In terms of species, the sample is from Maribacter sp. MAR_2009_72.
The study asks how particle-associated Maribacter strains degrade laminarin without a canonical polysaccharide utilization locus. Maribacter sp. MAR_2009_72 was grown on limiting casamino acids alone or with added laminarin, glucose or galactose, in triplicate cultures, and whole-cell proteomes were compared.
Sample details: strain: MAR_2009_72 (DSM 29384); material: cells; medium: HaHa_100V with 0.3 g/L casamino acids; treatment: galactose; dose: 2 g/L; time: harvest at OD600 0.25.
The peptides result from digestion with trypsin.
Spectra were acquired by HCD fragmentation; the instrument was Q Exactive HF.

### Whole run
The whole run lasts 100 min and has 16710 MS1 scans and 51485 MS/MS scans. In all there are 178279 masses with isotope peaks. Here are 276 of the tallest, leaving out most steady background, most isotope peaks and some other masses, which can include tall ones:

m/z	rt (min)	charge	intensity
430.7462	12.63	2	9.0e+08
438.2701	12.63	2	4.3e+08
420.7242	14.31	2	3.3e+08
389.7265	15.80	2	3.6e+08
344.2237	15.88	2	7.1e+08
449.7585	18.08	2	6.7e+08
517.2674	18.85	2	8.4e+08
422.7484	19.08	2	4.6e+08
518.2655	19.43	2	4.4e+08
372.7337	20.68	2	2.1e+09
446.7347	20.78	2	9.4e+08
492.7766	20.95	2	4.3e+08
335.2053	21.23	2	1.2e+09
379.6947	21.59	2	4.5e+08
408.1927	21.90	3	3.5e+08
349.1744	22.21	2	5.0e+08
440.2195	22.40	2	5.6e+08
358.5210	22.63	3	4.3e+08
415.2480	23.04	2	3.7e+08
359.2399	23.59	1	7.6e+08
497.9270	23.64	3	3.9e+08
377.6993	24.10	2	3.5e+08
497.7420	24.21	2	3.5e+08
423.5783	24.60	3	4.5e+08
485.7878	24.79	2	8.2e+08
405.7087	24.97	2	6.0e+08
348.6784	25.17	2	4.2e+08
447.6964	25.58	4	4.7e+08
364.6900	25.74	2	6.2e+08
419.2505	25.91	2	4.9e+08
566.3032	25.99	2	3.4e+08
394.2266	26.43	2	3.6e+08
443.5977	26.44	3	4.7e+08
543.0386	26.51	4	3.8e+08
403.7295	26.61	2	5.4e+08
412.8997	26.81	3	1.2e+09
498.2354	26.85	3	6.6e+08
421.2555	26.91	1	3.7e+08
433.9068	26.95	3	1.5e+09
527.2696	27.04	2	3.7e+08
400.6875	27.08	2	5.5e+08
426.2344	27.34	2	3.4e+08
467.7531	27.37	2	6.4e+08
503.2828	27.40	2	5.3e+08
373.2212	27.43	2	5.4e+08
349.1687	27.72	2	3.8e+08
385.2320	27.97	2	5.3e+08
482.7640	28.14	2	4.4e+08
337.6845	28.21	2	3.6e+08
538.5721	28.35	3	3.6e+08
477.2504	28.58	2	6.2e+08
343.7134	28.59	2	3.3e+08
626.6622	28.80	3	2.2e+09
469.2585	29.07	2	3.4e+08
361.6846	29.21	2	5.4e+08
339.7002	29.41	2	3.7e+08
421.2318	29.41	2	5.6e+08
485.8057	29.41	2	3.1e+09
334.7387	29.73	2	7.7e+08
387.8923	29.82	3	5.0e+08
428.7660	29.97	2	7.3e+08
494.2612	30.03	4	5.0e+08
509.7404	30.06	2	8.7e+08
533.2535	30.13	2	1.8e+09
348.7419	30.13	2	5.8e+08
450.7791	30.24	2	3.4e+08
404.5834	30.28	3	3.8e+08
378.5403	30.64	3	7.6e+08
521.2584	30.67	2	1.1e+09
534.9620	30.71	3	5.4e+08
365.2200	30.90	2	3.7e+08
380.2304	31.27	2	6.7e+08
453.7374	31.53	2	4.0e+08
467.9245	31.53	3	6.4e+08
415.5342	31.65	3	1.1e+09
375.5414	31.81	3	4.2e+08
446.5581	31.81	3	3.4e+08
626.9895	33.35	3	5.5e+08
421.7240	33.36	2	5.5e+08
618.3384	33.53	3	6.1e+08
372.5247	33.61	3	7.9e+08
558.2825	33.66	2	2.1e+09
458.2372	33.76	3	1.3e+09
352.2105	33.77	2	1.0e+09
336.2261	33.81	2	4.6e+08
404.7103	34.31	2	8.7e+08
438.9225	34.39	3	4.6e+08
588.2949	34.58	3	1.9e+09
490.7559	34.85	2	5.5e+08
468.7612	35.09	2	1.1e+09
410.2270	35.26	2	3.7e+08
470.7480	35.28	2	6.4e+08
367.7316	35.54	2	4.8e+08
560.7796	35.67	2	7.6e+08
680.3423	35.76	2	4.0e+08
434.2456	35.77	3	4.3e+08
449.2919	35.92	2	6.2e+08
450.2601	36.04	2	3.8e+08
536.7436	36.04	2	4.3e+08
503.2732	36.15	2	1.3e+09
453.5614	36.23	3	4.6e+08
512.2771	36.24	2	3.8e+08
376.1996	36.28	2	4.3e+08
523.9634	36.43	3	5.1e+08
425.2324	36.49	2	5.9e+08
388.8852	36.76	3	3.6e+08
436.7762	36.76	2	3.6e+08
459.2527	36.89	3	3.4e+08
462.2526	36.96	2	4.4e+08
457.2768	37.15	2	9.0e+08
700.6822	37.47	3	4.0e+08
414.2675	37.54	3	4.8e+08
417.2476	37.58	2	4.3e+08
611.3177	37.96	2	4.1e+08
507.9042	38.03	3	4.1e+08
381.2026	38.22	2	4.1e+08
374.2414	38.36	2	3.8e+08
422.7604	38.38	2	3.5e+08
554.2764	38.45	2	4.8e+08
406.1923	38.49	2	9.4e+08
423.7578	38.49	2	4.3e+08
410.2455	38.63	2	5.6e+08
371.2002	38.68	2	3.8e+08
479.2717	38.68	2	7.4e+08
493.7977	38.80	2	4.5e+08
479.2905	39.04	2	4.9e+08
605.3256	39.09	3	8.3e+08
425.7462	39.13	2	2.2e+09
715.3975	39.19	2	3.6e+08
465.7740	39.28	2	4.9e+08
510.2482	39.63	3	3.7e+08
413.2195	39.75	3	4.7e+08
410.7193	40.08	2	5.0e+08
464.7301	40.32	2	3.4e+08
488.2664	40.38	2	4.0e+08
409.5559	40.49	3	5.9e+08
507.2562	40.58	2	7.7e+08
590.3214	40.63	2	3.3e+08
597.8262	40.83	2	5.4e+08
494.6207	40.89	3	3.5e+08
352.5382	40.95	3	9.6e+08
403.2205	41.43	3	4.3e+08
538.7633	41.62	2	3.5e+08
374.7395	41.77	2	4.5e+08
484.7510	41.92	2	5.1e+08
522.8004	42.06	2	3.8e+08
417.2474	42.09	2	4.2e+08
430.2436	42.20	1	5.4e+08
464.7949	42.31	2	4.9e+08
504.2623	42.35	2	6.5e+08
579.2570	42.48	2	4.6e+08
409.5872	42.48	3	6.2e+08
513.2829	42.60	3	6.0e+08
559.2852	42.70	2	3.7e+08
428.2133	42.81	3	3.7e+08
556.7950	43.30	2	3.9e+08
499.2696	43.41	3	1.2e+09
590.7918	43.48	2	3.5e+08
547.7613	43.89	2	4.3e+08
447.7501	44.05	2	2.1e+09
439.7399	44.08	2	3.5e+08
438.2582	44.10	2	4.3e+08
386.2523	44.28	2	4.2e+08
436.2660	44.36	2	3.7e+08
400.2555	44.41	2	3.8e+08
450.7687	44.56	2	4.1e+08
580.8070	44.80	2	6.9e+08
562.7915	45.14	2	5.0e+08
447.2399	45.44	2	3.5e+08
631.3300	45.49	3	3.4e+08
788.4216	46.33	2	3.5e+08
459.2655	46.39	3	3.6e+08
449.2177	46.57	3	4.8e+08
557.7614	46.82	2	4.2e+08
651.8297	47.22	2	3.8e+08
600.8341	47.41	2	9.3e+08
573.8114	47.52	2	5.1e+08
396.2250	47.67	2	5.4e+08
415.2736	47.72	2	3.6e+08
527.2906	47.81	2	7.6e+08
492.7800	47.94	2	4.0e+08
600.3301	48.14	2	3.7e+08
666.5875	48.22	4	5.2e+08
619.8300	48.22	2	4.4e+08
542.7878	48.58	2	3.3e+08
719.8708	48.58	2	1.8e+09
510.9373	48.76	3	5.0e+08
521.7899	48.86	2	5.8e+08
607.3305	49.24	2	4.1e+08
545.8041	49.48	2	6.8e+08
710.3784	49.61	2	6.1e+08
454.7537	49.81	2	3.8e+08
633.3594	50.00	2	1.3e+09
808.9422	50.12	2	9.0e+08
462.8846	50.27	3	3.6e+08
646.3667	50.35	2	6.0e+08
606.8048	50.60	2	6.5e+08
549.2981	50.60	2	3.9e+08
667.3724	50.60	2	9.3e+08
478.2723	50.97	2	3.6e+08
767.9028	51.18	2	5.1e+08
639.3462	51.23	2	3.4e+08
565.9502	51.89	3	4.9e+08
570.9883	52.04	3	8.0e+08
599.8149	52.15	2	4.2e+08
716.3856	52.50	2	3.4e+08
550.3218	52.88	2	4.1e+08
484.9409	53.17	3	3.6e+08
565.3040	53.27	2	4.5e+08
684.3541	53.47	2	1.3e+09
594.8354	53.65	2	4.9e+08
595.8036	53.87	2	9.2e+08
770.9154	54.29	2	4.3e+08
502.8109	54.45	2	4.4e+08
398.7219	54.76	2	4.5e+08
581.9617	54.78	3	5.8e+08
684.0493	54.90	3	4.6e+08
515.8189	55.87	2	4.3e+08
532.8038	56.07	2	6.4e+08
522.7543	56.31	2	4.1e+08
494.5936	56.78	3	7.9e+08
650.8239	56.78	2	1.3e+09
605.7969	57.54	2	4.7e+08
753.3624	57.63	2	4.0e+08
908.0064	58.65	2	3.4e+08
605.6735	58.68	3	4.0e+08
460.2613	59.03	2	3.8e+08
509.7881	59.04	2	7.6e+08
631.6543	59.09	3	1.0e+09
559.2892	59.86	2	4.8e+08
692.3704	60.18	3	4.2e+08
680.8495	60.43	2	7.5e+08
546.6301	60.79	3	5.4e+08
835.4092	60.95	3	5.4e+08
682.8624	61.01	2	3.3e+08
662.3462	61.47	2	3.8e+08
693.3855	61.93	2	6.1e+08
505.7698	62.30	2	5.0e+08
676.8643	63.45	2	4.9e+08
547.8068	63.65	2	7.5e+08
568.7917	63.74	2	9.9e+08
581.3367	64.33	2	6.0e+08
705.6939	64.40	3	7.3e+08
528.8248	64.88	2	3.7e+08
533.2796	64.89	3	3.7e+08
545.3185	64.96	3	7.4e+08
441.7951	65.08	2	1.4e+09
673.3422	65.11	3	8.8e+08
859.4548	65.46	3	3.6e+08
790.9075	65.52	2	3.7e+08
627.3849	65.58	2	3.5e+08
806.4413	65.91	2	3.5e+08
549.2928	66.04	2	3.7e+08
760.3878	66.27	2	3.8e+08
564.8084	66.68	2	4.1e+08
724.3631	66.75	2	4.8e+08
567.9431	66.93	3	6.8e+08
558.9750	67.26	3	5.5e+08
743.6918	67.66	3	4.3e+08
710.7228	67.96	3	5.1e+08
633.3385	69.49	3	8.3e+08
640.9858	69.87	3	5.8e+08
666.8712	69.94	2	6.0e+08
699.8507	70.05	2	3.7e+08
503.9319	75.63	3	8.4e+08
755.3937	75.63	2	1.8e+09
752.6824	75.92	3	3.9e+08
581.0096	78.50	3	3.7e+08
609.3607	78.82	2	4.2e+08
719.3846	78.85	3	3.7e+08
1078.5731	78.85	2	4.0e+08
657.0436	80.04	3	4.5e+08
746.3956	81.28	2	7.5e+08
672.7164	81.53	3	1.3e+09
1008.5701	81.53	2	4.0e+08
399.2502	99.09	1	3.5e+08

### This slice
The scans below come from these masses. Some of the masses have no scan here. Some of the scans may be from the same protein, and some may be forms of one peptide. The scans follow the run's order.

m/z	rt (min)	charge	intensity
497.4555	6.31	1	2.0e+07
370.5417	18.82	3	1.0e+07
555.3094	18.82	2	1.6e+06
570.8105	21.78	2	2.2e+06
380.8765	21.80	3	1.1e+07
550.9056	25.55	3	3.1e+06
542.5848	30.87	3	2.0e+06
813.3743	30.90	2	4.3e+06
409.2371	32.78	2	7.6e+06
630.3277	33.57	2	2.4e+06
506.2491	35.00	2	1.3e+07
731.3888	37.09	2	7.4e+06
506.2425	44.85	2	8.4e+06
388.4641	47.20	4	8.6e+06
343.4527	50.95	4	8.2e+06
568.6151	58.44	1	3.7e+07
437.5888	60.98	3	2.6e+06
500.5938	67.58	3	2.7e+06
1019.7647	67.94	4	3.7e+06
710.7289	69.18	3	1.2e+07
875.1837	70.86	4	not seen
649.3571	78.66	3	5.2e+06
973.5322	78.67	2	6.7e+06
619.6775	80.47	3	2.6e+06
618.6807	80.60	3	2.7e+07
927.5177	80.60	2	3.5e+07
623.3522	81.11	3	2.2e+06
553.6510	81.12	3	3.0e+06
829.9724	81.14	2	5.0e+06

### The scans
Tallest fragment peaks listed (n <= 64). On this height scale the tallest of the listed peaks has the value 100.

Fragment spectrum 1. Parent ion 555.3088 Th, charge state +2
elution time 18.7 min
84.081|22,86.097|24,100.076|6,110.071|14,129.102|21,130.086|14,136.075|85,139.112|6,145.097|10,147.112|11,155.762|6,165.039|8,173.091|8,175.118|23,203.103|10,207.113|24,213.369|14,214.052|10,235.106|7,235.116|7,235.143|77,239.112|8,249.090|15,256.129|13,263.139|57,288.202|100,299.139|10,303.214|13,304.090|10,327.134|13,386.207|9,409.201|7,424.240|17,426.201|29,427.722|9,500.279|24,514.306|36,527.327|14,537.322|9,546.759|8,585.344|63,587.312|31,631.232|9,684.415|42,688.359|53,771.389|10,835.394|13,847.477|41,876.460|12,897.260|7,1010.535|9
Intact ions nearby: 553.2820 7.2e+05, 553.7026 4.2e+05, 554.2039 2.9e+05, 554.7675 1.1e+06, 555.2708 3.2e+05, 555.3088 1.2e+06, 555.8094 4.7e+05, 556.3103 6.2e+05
Ranking:
1. VYYVAPNRK, probability 99%
Peak annotations: {"immonium Y": 136.075, "a2": 235.143, "y5": 585.344, "b2": 263.139, "y6": 684.415, "y7": 847.477, "y4": 514.306, "b3": 426.201, "immonium K-NH3": 84.081, "y1-H2O": 129.102, "y7(2+)": 424.240, "y1-NH3": 130.086, "y2": 303.214, "YY internal": 327.134, "y1": 147.112, "YY-CO internal": 299.139, "y8": 1010.535}
Probable co-eluting peptide: ATTM[+15.9949]TSPDIR (2+, m/z 554.77): b2 173.091, y1 175.118, y2 288.202, y4 500.279, y5 587.312, y6 688.359, y7 835.394

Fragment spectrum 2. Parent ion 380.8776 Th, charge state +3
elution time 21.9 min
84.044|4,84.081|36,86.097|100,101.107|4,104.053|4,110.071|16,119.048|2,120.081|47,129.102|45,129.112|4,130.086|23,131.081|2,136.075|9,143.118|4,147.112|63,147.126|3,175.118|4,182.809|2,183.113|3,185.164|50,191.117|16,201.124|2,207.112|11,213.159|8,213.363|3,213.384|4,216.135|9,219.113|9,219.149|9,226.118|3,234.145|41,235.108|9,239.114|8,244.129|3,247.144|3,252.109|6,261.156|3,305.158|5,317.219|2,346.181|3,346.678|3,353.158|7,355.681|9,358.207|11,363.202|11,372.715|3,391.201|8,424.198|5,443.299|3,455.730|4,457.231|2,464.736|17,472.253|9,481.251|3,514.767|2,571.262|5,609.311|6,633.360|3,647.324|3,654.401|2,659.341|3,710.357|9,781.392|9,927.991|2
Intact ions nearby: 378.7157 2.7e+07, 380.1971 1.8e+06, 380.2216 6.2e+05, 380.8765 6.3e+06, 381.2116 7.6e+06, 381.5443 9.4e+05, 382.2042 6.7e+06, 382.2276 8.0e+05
Ranking:
1. LVFATHNPNK, probability 99%
Peak annotations: {"immonium L/I": 86.097, "y1": 147.112, "a2": 185.164, "immonium F": 120.081, "y1-H2O": 129.102, "immonium K-NH3": 84.081, "y1-NH3": 130.086, "y8(2+)": 464.736, "FA-CO internal": 191.117, "immonium H": 110.071, "y3": 358.207, "FA internal": 219.113, "y6": 710.357, "y6(2+)": 355.681, "y4": 472.253, "y7": 781.392, "VF-CO internal": 219.149, "TH internal": 239.114, "b2": 213.159, "y7(2+)": 391.201, "THN internal": 353.158, "HN internal": 252.109, "y5": 609.311, "y5(2+)": 305.158, "immonium K": 101.107, "y8-H2O(2+)": 455.730, "y2-NH3": 244.129, "VF internal": 247.144, "y6-H2O(2+)": 346.678, "y2": 261.156, "y2(2+)": 131.081}

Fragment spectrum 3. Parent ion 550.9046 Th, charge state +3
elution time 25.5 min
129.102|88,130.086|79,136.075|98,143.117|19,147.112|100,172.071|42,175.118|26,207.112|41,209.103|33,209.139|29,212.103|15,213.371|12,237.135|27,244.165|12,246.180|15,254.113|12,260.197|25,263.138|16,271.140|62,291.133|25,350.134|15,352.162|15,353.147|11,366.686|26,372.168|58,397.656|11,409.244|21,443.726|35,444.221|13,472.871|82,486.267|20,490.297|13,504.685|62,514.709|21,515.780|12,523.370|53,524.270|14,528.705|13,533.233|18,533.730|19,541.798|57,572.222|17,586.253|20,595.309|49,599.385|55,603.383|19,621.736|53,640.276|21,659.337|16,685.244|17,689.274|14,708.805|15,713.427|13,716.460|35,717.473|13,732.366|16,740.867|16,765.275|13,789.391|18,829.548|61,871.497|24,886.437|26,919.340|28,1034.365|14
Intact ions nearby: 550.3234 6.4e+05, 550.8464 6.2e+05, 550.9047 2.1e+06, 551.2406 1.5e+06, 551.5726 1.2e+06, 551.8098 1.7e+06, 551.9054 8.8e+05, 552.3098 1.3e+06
Ranking: unidentified

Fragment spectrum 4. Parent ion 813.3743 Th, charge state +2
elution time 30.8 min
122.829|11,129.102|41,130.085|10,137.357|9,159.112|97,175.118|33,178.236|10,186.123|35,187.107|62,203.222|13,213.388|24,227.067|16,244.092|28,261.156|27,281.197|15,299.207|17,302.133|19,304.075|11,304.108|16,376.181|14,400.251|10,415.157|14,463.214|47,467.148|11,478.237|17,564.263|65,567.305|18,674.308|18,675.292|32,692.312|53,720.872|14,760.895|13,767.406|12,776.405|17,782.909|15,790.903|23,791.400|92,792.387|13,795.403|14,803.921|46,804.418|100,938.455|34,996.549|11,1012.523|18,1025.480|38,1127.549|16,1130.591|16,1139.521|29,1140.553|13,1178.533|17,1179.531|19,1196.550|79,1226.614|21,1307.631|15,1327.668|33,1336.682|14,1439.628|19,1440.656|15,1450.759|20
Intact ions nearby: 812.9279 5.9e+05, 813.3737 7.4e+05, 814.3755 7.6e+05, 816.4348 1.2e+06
Ranking:
1. SVDQGNSFVQTSDNK, probability 99%
Peak annotations: {"a2": 159.112, "y7": 791.400, "y11": 1196.550, "y5": 564.263, "b2": 187.107, "y6": 692.312, "y4": 463.214, "y1-H2O": 129.102, "y9": 1025.480, "y8": 938.455, "y6-NH3": 675.292, "y10": 1139.521, "DQ internal": 244.092, "y2": 261.156, "y11-NH3": 1179.531, "y13": 1439.628, "b3": 302.133, "y6-H2O": 674.308, "y11-H2O": 1178.533, "y3": 376.181, "DQGN internal": 415.157, "y1-NH3": 130.085}

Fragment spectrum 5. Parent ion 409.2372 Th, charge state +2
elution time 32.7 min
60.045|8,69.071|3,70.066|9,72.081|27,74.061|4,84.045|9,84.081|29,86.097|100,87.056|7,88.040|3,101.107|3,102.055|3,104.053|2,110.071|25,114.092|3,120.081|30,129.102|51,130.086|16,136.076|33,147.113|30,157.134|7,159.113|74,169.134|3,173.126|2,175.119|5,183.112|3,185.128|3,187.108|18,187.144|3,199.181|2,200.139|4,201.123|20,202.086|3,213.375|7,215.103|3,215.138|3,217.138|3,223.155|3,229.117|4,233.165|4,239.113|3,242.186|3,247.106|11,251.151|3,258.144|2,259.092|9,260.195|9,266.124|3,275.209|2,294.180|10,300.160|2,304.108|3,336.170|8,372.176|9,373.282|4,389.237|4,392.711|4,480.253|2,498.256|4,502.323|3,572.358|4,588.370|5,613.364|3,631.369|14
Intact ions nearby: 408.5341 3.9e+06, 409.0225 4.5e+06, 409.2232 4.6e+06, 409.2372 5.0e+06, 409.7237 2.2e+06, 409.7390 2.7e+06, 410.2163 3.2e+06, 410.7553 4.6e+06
Ranking:
1. SVEEIIK, probability 95%
Peak annotations: {"immonium L/I": 86.097, "a2": 159.113, "y1-H2O": 129.102, "y1": 147.113, "immonium K-NH3": 84.081, "immonium V": 72.081, "VE-CO internal": 201.123, "b2": 187.108, "y1-NH3": 130.086, "y5": 631.369, "y2": 260.195, "EEI internal": 372.176, "immonium E-H2O": 84.045, "EE internal": 259.092, "a1": 60.045, "y3": 373.282, "VE internal": 229.117, "immonium K": 101.107, "y2-H2O": 242.186, "immonium E": 102.055, "y4": 502.323}

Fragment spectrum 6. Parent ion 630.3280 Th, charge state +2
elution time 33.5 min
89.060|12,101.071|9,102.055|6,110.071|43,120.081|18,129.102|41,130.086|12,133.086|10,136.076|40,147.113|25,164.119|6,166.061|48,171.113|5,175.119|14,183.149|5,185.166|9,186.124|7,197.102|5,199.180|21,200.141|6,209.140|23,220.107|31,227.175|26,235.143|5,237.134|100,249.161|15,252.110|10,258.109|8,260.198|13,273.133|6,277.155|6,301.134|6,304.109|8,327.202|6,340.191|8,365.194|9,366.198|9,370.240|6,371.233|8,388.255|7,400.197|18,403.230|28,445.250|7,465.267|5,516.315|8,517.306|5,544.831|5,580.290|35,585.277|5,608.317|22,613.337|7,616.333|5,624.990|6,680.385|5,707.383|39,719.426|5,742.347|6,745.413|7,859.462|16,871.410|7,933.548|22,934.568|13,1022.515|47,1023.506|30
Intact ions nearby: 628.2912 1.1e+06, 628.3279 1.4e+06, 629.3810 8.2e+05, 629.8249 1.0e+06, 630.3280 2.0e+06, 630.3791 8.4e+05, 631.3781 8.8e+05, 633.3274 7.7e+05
Ranking:
1. VHYNDLEQLK at M+1, probability 99%
Peak annotations: {"b2": 237.134, "y8": 1022.515, "immonium H": 110.071, "y1-H2O": 129.102, "immonium Y": 136.076, "y9(2+)": 580.290, "y1": 147.113, "a2": 209.140, "b3": 400.197, "y7": 859.462, "y2": 260.198, "y1-NH3": 130.086, "immonium Q": 101.071, "y3-NH3": 371.233, "EQ internal": 258.109, "y6": 745.413, "y3": 388.255, "immonium E": 102.055, "b6": 742.347, "y4": 517.306}

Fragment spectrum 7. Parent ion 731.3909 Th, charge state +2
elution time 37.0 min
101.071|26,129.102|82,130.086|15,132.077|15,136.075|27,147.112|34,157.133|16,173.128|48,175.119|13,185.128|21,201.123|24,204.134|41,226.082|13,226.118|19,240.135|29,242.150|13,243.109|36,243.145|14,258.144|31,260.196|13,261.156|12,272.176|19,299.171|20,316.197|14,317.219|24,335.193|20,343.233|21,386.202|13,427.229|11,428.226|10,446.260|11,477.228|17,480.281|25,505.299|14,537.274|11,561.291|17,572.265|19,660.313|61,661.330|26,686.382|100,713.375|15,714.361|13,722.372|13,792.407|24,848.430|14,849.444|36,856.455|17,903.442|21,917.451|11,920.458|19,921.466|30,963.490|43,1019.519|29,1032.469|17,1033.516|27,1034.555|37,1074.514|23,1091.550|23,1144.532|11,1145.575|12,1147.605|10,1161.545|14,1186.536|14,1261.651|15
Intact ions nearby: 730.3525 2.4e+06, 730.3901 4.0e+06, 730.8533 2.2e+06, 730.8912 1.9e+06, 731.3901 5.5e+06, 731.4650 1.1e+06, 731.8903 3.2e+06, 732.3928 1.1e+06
Ranking:
1. LANQLQTTLNTDK at M+2, probability 90%
Peak annotations: {"y1-H2O": 129.102, "y1": 147.112, "y8 iso1": 921.466, "immonium Q": 101.071, "y7": 792.407, "y8-NH3": 903.442, "b2": 185.128, "b3": 299.171, "y8": 920.458, "y4": 477.228, "a2": 157.133, "y1-NH3": 130.086, "b4": 427.229}
Probable co-eluting peptide: ISGLQNYPNNTLK (2+, m/z 731.39): b2 201.123, b3 258.144, y2 260.196, y6 686.382, y7 849.444, y8 963.490, y9 1091.550, y11 1261.651

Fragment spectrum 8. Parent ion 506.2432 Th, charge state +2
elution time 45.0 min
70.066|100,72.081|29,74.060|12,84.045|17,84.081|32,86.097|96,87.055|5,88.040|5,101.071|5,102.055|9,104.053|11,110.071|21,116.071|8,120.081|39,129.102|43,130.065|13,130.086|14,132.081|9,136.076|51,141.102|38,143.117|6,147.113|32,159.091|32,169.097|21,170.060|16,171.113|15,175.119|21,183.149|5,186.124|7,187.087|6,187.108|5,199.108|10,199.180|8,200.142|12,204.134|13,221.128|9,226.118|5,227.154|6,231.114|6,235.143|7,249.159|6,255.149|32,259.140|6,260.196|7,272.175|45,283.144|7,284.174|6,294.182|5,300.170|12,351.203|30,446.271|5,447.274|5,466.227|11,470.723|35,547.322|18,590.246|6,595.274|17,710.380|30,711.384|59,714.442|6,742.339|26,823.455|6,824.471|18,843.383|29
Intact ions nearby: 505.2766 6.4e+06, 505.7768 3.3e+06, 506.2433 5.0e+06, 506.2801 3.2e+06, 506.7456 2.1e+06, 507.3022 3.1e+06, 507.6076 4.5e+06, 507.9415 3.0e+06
Ranking:
1. APTFEDFGK, probability 99%
Peak annotations: {"immonium P": 70.066, "y1-H2O": 129.102, "immonium F": 120.081, "a2": 141.102, "y8(2+)": 470.723, "y1": 147.113, "immonium K-NH3": 84.081, "y3": 351.203, "y7": 843.383, "y6": 742.339, "b2": 169.097, "immonium E-H2O": 84.045, "y5": 595.274, "y1-NH3": 130.086, "y2": 204.134, "immonium T": 74.060, "y4": 466.227, "immonium E": 102.055, "y2-H2O": 186.124, "PTFED internal": 590.246, "immonium D": 88.040, "y2-NH3": 187.108}

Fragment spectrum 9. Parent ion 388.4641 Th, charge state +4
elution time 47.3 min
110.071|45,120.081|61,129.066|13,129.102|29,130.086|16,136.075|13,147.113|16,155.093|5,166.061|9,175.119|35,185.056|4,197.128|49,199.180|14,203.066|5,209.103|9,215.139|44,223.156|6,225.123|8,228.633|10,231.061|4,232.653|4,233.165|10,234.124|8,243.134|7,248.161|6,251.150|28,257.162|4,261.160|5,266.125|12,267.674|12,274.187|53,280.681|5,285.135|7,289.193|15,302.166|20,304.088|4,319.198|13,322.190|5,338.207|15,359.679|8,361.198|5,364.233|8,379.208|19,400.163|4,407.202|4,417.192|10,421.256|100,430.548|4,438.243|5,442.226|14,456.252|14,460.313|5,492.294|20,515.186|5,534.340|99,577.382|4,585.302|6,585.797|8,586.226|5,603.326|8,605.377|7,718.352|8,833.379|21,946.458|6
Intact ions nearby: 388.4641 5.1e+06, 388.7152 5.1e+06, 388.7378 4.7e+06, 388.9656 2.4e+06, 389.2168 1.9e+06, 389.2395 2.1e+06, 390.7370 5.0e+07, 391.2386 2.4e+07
Ranking:
1. LLHQLIDDFHATK, probability 99%
Peak annotations: {"immonium F": 120.081, "immonium H": 110.071, "y1-H2O": 129.102, "y7": 833.379, "y5(2+)": 302.166, "b4": 492.294, "LHQ internal": 379.208, "y1": 147.113, "y1-NH3": 130.086, "y4": 456.252, "y11(3+)": 442.226, "a2": 199.180, "y3": 319.198, "y7(2+)": 417.192, "y4(2+)": 228.633, "y6(2+)": 359.679, "y5": 603.326, "y6": 718.352, "y10-NH3(2+)": 585.797, "b3": 364.233, "b5": 605.377, "y2": 248.161, "y10-H2O(2+)": 585.302, "y8": 946.458, "DDFH internal": 515.186, "y4-H2O": 438.243, "DFH internal": 400.163, "a5": 577.382}

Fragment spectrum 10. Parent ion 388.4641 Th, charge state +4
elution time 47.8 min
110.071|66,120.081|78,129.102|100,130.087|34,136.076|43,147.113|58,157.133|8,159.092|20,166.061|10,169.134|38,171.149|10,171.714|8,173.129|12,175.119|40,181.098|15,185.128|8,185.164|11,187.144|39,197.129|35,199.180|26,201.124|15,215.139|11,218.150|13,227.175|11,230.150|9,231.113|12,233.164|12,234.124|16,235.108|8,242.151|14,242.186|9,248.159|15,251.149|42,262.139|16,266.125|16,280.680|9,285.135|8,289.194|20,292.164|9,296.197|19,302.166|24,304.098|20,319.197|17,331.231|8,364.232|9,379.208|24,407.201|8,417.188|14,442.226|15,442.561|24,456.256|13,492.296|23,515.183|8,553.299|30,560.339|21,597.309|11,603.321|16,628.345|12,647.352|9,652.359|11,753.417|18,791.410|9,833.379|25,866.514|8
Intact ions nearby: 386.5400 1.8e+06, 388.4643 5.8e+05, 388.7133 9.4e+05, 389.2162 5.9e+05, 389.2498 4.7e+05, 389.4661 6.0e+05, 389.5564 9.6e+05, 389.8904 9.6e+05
The same precursor as scan 9. The peaks in common include that scan's y2, y3, y4, y5, y5(2+), y7, y7(2+) and y11(3+).
Ranking:
1. LLHQLIDDFHATK, probability 99%
Peak annotations: {"y1-H2O": 129.102, "immonium F": 120.081, "immonium H": 110.071, "y1": 147.113, "y1-NH3": 130.087, "a2": 199.180, "y7": 833.379, "LHQ internal": 379.208, "y5(2+)": 302.166, "b4": 492.296, "y3": 319.197, "y5": 603.321, "y2": 248.159, "y11(3+)": 442.226, "y7(2+)": 417.188, "y4": 456.256, "b2": 227.175, "b3": 364.232, "y2-H2O": 230.150}

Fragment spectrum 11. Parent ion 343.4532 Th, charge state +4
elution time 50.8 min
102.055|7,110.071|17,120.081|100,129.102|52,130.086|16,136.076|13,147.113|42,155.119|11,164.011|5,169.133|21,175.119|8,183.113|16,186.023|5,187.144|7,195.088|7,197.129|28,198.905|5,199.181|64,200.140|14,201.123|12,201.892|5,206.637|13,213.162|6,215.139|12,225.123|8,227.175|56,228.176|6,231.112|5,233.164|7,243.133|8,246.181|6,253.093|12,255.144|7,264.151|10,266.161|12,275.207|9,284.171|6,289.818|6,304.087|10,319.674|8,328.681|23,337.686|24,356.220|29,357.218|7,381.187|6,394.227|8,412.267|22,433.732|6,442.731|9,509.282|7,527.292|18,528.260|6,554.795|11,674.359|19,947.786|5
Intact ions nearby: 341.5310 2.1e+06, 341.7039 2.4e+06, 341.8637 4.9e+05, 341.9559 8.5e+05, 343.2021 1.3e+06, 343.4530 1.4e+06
Ranking:
1. LLELNIFDHKK at M+1, probability 99%
Peak annotations: {"immonium F": 120.081, "a2": 199.181, "b2": 227.175, "y1-H2O": 129.102, "y1": 147.113, "b3": 356.220, "y5(2+)": 337.686, "y5-H2O(2+)": 328.681, "y3": 412.267, "y5": 674.359, "y4": 527.292, "immonium H": 110.071, "y1-NH3": 130.086, "y3(2+)": 206.637, "LE-CO internal": 215.139, "DH internal": 253.093, "HK internal": 266.161, "y4(2+)": 264.151, "y2": 275.207, "y7-NH3(2+)": 442.731, "y6(2+)": 394.227, "LE internal": 243.133, "LE-H2O internal": 225.123, "immonium E": 102.055, "y4-H2O(2+)": 255.144, "y4-H2O": 509.282, "b2 iso1": 228.176, "DHK internal": 381.187, "FDHK internal": 528.260}

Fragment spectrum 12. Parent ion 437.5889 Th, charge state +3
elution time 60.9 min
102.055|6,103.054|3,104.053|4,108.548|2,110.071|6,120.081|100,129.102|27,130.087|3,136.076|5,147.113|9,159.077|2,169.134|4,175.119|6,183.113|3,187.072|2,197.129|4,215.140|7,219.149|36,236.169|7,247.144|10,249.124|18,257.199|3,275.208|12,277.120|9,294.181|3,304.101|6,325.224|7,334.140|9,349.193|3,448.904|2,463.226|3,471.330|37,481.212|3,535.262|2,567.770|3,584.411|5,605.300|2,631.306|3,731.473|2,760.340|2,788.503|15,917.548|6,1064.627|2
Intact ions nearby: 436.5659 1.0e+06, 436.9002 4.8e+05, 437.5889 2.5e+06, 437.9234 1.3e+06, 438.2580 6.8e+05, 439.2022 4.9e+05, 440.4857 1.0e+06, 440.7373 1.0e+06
Ranking:
1. FVFEGFLPVKK, probability 99%
Peak annotations: {"immonium F": 120.081, "y4": 471.330, "a2": 219.149, "y1-H2O": 129.102, "FE-CO internal": 249.124, "y7": 788.503, "y2": 275.208, "b2": 247.144, "y1": 147.113, "FE internal": 277.120, "FEG internal": 334.140, "PVK internal": 325.224, "y4(2+)": 236.169, "immonium E": 102.055, "y8": 917.548, "y5": 584.411, "PV internal": 197.129, "PV-CO internal": 169.134, "y2-H2O": 257.199, "y1-NH3": 130.087, "FEGF internal": 481.212, "EG internal": 187.072, "EG-CO internal": 159.077}

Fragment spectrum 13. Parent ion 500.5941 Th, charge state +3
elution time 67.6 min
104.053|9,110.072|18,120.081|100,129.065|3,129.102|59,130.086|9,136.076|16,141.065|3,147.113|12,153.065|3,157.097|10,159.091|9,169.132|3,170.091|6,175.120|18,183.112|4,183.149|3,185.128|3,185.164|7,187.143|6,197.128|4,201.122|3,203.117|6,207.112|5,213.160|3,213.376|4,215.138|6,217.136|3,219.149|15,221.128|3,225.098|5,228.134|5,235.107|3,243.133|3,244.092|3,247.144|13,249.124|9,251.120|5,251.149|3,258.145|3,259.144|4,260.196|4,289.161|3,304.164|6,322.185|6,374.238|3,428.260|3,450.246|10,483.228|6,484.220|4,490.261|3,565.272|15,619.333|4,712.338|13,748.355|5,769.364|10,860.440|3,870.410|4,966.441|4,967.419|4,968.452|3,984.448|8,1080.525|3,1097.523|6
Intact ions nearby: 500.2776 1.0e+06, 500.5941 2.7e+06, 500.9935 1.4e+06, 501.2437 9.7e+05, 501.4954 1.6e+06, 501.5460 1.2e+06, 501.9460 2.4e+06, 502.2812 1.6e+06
Ranking:
1. GVFVINTGFDQFR, probability 99%
Peak annotations: {"immonium F": 120.081, "a2": 129.102, "y1": 175.120, "y4": 565.272, "VF-CO internal": 219.149, "VF internal": 247.144, "y5": 712.338, "y3": 450.246, "y6": 769.364, "b2": 157.097, "y8": 984.448, "VI-CO internal": 185.164, "b3": 304.164, "y2": 322.185, "y9": 1097.523, "IN internal": 228.134, "y7": 870.410, "y8-NH3": 967.419, "y8-H2O": 966.441, "y8-NH3(2+)": 484.220, "DQ internal": 244.092, "VI internal": 213.160, "y9-NH3": 1080.525}

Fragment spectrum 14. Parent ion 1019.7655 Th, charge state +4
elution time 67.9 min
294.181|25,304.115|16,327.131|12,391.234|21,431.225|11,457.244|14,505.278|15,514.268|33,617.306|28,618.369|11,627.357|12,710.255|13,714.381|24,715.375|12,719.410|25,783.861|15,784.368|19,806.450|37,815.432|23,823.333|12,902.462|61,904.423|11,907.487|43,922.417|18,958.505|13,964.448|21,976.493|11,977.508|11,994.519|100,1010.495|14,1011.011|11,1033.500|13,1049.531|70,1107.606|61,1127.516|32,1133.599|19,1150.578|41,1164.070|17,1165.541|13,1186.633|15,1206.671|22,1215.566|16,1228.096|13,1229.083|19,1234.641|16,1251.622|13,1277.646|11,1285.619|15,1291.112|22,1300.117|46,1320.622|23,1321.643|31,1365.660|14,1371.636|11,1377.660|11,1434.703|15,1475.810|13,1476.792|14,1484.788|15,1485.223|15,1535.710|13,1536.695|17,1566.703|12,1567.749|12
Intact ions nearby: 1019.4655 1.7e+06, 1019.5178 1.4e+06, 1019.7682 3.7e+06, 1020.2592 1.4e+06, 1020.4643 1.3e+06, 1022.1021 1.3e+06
Ranking: unidentified

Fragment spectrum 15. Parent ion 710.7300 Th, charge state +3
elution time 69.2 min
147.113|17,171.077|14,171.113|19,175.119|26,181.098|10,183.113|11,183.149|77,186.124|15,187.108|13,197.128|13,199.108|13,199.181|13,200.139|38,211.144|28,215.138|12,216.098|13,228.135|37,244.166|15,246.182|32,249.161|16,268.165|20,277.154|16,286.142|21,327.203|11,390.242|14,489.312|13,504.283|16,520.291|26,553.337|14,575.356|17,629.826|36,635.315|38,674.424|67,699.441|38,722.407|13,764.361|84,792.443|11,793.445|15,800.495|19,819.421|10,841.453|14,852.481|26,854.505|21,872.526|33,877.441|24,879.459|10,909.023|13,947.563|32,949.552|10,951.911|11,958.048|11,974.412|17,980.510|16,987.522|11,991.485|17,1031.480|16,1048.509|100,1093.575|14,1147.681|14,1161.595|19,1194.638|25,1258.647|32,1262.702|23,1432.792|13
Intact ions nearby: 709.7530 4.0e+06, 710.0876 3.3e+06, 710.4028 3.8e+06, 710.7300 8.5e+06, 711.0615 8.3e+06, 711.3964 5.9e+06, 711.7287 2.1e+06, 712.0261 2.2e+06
Ranking:
1. GKLYLVPTPIGNLEDMTLR, probability 90%
Peak annotations: {"y9": 1048.509, "y6": 764.361, "b6": 674.424, "y5": 635.315, "y11(2+)": 629.826, "b8": 872.526, "y11": 1258.647, "y4": 520.291, "y1": 175.119, "y7": 877.441, "PIG internal": 268.165, "y10": 1161.595, "y8": 991.485, "b5": 575.356, "y9-NH3": 1031.480, "b2": 186.124, "LYL internal": 390.242}

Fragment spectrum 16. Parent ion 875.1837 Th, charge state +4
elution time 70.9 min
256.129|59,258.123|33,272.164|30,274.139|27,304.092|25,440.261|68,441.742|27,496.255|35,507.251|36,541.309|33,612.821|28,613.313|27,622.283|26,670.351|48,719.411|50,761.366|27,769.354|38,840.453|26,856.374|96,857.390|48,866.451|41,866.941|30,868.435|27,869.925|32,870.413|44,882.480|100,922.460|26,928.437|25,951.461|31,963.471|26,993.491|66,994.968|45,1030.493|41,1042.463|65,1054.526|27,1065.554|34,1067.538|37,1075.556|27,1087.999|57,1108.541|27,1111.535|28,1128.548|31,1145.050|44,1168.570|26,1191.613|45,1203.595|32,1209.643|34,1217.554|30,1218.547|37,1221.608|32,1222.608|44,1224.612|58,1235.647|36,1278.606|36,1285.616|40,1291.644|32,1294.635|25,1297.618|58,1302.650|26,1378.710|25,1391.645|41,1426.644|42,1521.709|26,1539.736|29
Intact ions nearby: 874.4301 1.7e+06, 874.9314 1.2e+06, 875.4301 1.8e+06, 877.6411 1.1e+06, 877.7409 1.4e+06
Ranking:
1. TTAVTLKPYFSIDASYAQLEGEGDKSLDYWK at M+1, probability 90%
Peak annotations: {"b3-H2O": 256.129, "y11": 1297.618, "y19(2+)": 1087.999, "y17(2+)": 994.968, "y12": 1426.644, "y18(2+)": 1030.493, "y24(2+)": 1391.645, "y3": 496.255, "b11": 1209.643, "y15(2+)": 869.925, "y16(2+)": 951.461, "y13": 1539.736, "y9": 1111.535, "y8": 1054.526, "b3": 274.139, "y13-H2O(2+)": 761.366, "y7-NH3": 922.460, "y13-H2O": 1521.709}

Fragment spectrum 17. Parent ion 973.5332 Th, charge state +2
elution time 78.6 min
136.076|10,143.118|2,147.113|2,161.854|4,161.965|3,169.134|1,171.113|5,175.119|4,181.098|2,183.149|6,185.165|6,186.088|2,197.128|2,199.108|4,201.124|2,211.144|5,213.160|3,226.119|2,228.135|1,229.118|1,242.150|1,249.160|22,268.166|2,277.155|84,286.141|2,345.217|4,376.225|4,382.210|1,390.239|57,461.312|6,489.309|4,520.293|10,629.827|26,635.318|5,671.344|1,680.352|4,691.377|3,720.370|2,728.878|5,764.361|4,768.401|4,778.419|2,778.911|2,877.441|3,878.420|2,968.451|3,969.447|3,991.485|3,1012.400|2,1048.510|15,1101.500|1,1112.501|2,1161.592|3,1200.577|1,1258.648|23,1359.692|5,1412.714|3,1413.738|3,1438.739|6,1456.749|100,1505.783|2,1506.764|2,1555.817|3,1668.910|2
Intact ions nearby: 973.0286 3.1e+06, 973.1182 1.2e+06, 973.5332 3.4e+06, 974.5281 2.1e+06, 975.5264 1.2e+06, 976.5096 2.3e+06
Ranking:
1. LYLVPTPIGNLEDMTLR at M+1, probability 99%
Peak annotations: {"y13": 1456.749, "b2": 277.155, "b3": 390.239, "y11(2+)": 629.827, "y11": 1258.648, "a2": 249.160, "y9": 1048.510, "immonium Y": 136.076, "y4": 520.293, "PI-CO internal": 183.149, "LV-CO internal": 185.165, "y13-H2O": 1438.739, "a4": 461.312, "y13(2+)": 728.878, "IG internal": 171.113, "y12": 1359.692, "PI internal": 211.144, "y5": 635.318, "PT internal": 199.108, "YLV internal": 376.225, "y6": 764.361, "y1": 175.119, "y12(2+)": 680.352, "b4": 489.309, "y14": 1555.817, "y8": 991.485, "y10": 1161.592, "LV internal": 213.160, "y7": 877.441, "PT-H2O internal": 181.098, "y14(2+)": 778.419, "VP internal": 197.128, "y15": 1668.910, "IG-CO internal": 143.118, "y13-NH3(2+)": 720.370, "PIG internal": 268.166, "y12-H2O(2+)": 671.344, "VP-CO internal": 169.134, "NL internal": 228.135, "PIGN internal": 382.210}

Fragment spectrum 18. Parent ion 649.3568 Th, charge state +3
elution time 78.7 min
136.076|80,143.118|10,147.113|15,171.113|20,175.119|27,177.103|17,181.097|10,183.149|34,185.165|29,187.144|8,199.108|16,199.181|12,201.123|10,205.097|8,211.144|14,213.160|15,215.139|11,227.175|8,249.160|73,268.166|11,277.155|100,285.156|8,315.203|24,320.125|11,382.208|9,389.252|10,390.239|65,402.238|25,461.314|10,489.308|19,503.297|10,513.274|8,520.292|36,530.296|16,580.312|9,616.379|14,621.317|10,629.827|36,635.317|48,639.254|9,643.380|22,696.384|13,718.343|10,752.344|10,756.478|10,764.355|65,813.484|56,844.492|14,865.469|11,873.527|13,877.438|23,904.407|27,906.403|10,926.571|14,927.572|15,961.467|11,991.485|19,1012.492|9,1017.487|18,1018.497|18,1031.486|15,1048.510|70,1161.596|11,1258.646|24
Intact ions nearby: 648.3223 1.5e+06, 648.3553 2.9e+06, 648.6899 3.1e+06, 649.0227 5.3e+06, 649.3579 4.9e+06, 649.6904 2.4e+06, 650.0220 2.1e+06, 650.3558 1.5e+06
Ranking:
1. LYLVPTPIGNLEDMTLR at M+1, probability 99%
Peak annotations: {"b2": 277.155, "immonium Y": 136.076, "a2": 249.160, "y9": 1048.510, "y6": 764.355, "b3": 390.239, "y5": 635.317, "y11(2+)": 629.827, "y4": 520.292, "PI-CO internal": 183.149, "LV-CO internal": 185.165, "y1": 175.119, "y11": 1258.646, "y7": 877.438, "IG internal": 171.113, "b4": 489.308, "y8": 991.485, "PT internal": 199.108, "y9-NH3": 1031.486, "LV internal": 213.160, "PI internal": 211.144, "TL internal": 215.139, "y10": 1161.596, "PIG internal": 268.166, "y3": 389.252, "a4": 461.314, "IG-CO internal": 143.118, "PT-H2O internal": 181.097, "y11-NH3(2+)": 621.317, "PTPIGN internal": 580.312, "PIGN internal": 382.208, "TL-CO internal": 187.144, "IGN internal": 285.156}

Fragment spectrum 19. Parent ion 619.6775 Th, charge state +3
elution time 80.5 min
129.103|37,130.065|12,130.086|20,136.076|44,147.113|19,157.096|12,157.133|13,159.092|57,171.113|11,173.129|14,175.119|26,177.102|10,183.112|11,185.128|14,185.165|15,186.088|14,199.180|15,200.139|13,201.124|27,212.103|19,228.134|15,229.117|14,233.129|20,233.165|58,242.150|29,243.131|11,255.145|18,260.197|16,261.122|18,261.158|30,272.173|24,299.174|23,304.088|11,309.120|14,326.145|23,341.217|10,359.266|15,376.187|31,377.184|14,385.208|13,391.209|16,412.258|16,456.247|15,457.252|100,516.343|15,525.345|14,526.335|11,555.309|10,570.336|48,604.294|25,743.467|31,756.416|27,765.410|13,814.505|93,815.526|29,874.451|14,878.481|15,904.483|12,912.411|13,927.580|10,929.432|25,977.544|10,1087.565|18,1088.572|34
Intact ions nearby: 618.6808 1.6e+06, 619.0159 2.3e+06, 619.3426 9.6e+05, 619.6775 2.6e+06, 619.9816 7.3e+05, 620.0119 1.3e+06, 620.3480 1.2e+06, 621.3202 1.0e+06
Ranking:
1. AGIVALIEPSFWLGQPR at M+3, probability 90%
Peak annotations: {"y4": 457.252, "immonium W": 159.092, "y5": 570.336, "y9 iso1": 1088.572, "b3": 242.150, "y6": 756.416, "y1": 175.119, "y2": 272.173, "LGQ internal": 299.174, "y9": 1087.565, "y2-NH3": 255.145, "b5": 412.258, "b6": 525.345, "b4": 341.217}

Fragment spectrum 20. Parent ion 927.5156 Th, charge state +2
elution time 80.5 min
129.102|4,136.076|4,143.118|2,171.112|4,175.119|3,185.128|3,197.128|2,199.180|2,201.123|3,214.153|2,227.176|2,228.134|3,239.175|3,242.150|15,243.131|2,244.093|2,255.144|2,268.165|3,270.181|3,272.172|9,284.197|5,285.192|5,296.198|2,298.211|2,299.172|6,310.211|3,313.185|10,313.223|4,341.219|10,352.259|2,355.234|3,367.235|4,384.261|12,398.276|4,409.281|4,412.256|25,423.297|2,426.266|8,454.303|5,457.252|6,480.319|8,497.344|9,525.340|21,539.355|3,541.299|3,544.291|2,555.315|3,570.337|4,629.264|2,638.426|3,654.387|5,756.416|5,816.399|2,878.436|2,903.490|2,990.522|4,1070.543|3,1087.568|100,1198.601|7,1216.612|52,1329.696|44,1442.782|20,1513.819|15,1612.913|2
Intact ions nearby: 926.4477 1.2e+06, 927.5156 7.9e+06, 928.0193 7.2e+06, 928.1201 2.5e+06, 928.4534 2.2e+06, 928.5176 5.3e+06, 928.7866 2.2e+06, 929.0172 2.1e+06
Ranking:
1. AGIVALIEPSFWLGQPR, probability 99%
Peak annotations: {"y9": 1087.568, "y10": 1216.612, "y11": 1329.696, "b5": 412.256, "b6": 525.340, "y12": 1442.782, "y13": 1513.819, "b3": 242.150, "a5": 384.261, "b4": 341.219, "a6": 497.344, "y2": 272.172, "y10-H2O": 1198.601, "LGQ internal": 299.172, "y4": 457.252, "IVA internal": 284.197, "y6": 756.416, "a4": 313.223, "y8": 990.522, "GI internal": 171.112, "y5": 570.337, "b7": 638.426, "y1": 175.119, "AL internal": 185.128, "GIV internal": 270.181, "y9-NH3": 1070.543, "y7": 903.490, "ALI internal": 298.211, "LI internal": 227.176, "y9(2+)": 544.291, "a3": 214.153, "GI-CO internal": 143.118, "LI-CO internal": 199.180, "y2-NH3": 255.144}

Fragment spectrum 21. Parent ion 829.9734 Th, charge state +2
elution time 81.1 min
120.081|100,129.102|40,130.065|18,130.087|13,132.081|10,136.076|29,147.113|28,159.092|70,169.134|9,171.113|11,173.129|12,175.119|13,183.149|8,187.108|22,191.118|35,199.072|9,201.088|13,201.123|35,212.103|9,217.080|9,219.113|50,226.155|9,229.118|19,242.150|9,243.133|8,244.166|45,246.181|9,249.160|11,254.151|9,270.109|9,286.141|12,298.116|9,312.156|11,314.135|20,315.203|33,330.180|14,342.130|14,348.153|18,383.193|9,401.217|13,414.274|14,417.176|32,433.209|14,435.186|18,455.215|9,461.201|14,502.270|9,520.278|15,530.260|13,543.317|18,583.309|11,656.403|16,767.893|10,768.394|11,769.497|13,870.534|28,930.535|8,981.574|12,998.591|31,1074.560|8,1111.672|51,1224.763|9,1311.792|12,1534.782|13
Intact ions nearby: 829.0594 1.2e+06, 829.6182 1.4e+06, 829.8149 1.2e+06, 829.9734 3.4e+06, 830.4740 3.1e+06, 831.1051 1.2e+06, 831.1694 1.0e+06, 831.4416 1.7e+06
Ranking:
1. FAESILQTLIEVAPK, probability 99%
Peak annotations: {"immonium F": 120.081, "y10": 1111.672, "b2": 219.113, "y2": 244.166, "y1-H2O": 129.102, "a2": 191.118, "SI internal": 201.123, "y3": 315.203, "b4-H2O": 417.176, "y9": 998.591, "y8": 870.534, "y1": 147.113, "EV internal": 229.118, "b4": 435.186, "b3": 348.153, "y5": 543.317, "y6": 656.403, "y4": 414.274, "b5-H2O": 530.260, "AE internal": 201.088, "y1-NH3": 130.087, "y12": 1311.792, "SI-CO internal": 173.129, "y9-NH3": 981.574, "VA internal": 171.113, "ES-H2O internal": 199.072, "ES internal": 217.080, "y2-H2O": 226.155, "LQ internal": 242.150, "y11": 1224.763, "IE internal": 243.133}

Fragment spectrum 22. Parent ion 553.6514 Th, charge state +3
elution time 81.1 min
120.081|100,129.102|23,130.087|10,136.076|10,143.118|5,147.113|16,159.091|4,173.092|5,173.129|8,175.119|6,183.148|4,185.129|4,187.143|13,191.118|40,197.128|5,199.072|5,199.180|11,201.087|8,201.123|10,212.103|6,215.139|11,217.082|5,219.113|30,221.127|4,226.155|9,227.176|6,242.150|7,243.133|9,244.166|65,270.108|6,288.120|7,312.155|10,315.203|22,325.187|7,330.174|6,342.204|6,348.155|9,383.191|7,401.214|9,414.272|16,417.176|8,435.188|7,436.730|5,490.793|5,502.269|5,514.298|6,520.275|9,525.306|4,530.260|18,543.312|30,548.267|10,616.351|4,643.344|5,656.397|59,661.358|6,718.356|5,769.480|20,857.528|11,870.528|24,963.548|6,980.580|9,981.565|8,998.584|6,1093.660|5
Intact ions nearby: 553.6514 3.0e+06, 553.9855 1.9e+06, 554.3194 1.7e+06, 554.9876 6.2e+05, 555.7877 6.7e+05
Same neutral mass as scan 21, in a different charge state and at about the same time. Shared peaks include that scan's y1, y2, y3, y4, y5, y6, y8 and y9.
Ranking:
1. FAESILQTLIEVAPK, probability 99%
Peak annotations: {"immonium F": 120.081, "y2": 244.166, "y6": 656.397, "a2": 191.118, "y5": 543.312, "b2": 219.113, "y8": 870.528, "y1-H2O": 129.102, "y3": 315.203, "y7": 769.480, "b5-H2O": 530.260, "y4": 414.272, "y1": 147.113, "TL-CO internal": 187.143, "IL-CO internal": 199.180, "TL internal": 215.139, "b5": 548.267, "SI internal": 201.123, "y1-NH3": 130.087, "y9-H2O": 980.580, "IE internal": 243.133, "b3": 348.155, "a5": 520.275, "y2-H2O": 226.155, "y9-NH3": 981.565, "b4-H2O": 417.176, "SI-CO internal": 173.129, "AE internal": 201.087, "b4": 435.188, "LQ internal": 242.150, "AES internal": 288.120, "IEV internal": 342.204, "AES-H2O internal": 270.108, "b6": 661.358, "IL internal": 227.176, "y9": 998.584, "b6-H2O": 643.344, "TL-H2O internal": 197.128, "y9-H2O(2+)": 490.793, "y10-H2O": 1093.660, "ES-H2O internal": 199.072, "AE-CO internal": 173.092, "ES internal": 217.082, "y5-H2O": 525.306}

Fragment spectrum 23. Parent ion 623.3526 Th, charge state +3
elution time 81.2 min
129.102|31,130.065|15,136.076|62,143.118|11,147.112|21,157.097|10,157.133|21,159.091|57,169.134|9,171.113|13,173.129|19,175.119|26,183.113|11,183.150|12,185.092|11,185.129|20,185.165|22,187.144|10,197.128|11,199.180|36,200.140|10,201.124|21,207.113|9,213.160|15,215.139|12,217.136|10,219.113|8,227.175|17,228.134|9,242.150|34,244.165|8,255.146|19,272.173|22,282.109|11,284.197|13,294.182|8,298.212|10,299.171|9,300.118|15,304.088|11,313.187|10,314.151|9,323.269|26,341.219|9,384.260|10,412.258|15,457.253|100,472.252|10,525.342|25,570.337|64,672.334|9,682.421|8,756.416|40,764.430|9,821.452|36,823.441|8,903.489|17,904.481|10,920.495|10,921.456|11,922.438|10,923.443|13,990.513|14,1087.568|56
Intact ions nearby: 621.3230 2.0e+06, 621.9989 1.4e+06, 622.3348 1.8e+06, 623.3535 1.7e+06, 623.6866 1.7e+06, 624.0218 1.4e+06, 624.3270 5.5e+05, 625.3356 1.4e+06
Against scan 20, the neutral mass is about 14.02 Da heavier. The peaks in common include that scan's y1, y2, y4, y5, y6, y7, y8 and y9.
Ranking:
1. AGIVALIE[+14.0157]PSFWLGQPR, probability 90%
Peak annotations: {"y4": 457.253, "y5": 570.337, "immonium W": 159.091, "y9": 1087.568, "y6": 756.416, "LI-CO internal": 199.180, "b3": 242.150, "y1": 175.119, "b6": 525.342, "y2": 272.173, "IV-CO internal": 185.165, "AL-CO internal": 157.133, "AL internal": 185.129, "y2-NH3": 255.146, "LI internal": 227.175, "y7": 903.489, "b5": 412.258, "IV internal": 213.160, "y8": 990.513, "IVA internal": 284.197, "GI internal": 171.113, "GI-CO internal": 143.118, "PS internal": 185.092, "a5": 384.260, "ALI internal": 298.212, "PS-CO internal": 157.097, "LGQ internal": 299.171, "b4": 341.219, "y13(2+)": 764.430}

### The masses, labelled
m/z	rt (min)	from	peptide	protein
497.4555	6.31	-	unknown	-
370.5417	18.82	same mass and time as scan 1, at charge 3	VYYVAPNRK	-
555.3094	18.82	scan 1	VYYVAPNRK	-
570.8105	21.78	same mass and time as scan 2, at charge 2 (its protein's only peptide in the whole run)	LVFATHNPNK	dITP/XTP pyrophosphatase (A0A1H4T9S0) (rests on one peptide)
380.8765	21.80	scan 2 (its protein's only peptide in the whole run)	LVFATHNPNK	dITP/XTP pyrophosphatase (A0A1H4T9S0) (rests on one peptide)
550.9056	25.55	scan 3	unknown	-
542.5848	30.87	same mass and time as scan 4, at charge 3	SVDQGNSFVQTSDNK	-
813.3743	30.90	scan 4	SVDQGNSFVQTSDNK	-
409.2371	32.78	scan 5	SVEEIIK	-
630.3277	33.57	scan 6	VHYNDLEQLK at M+1	-
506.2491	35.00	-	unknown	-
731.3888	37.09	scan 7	LANQLQTTLNTDK at M+2	-
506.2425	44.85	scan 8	APTFEDFGK	-
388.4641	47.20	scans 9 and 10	LLHQLIDDFHATK	-
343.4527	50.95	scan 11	LLELNIFDHKK at M+1	-
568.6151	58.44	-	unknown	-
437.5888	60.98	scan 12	FVFEGFLPVKK	rsmI
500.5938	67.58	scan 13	GVFVINTGFDQFR	-
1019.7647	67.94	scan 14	unknown	-
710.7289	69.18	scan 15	GKLYLVPTPIGNLEDMTLR	rsmI
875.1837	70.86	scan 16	TTAVTLKPYFSIDASYAQLEGEGDKSLDYWK at M+1	-
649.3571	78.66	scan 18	LYLVPTPIGNLEDMTLR at M+1	rsmI
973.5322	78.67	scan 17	LYLVPTPIGNLEDMTLR at M+1	rsmI
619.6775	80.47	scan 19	AGIVALIEPSFWLGQPR at M+3	-
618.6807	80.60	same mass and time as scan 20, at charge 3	AGIVALIEPSFWLGQPR	-
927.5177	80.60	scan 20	AGIVALIEPSFWLGQPR	-
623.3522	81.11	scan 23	AGIVALIE[+14.0157]PSFWLGQPR	-
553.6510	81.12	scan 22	FAESILQTLIEVAPK	-
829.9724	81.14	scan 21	FAESILQTLIEVAPK	-

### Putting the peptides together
- Scans 12, 15, 17 and 18: 3 peptides of Ribosomal RNA small subunit methyltransferase I (rsmI, A0ABY0UY21, Maribacter dokdonensis). These scans cover residues 16-34 and 143-153 of its 237 residues.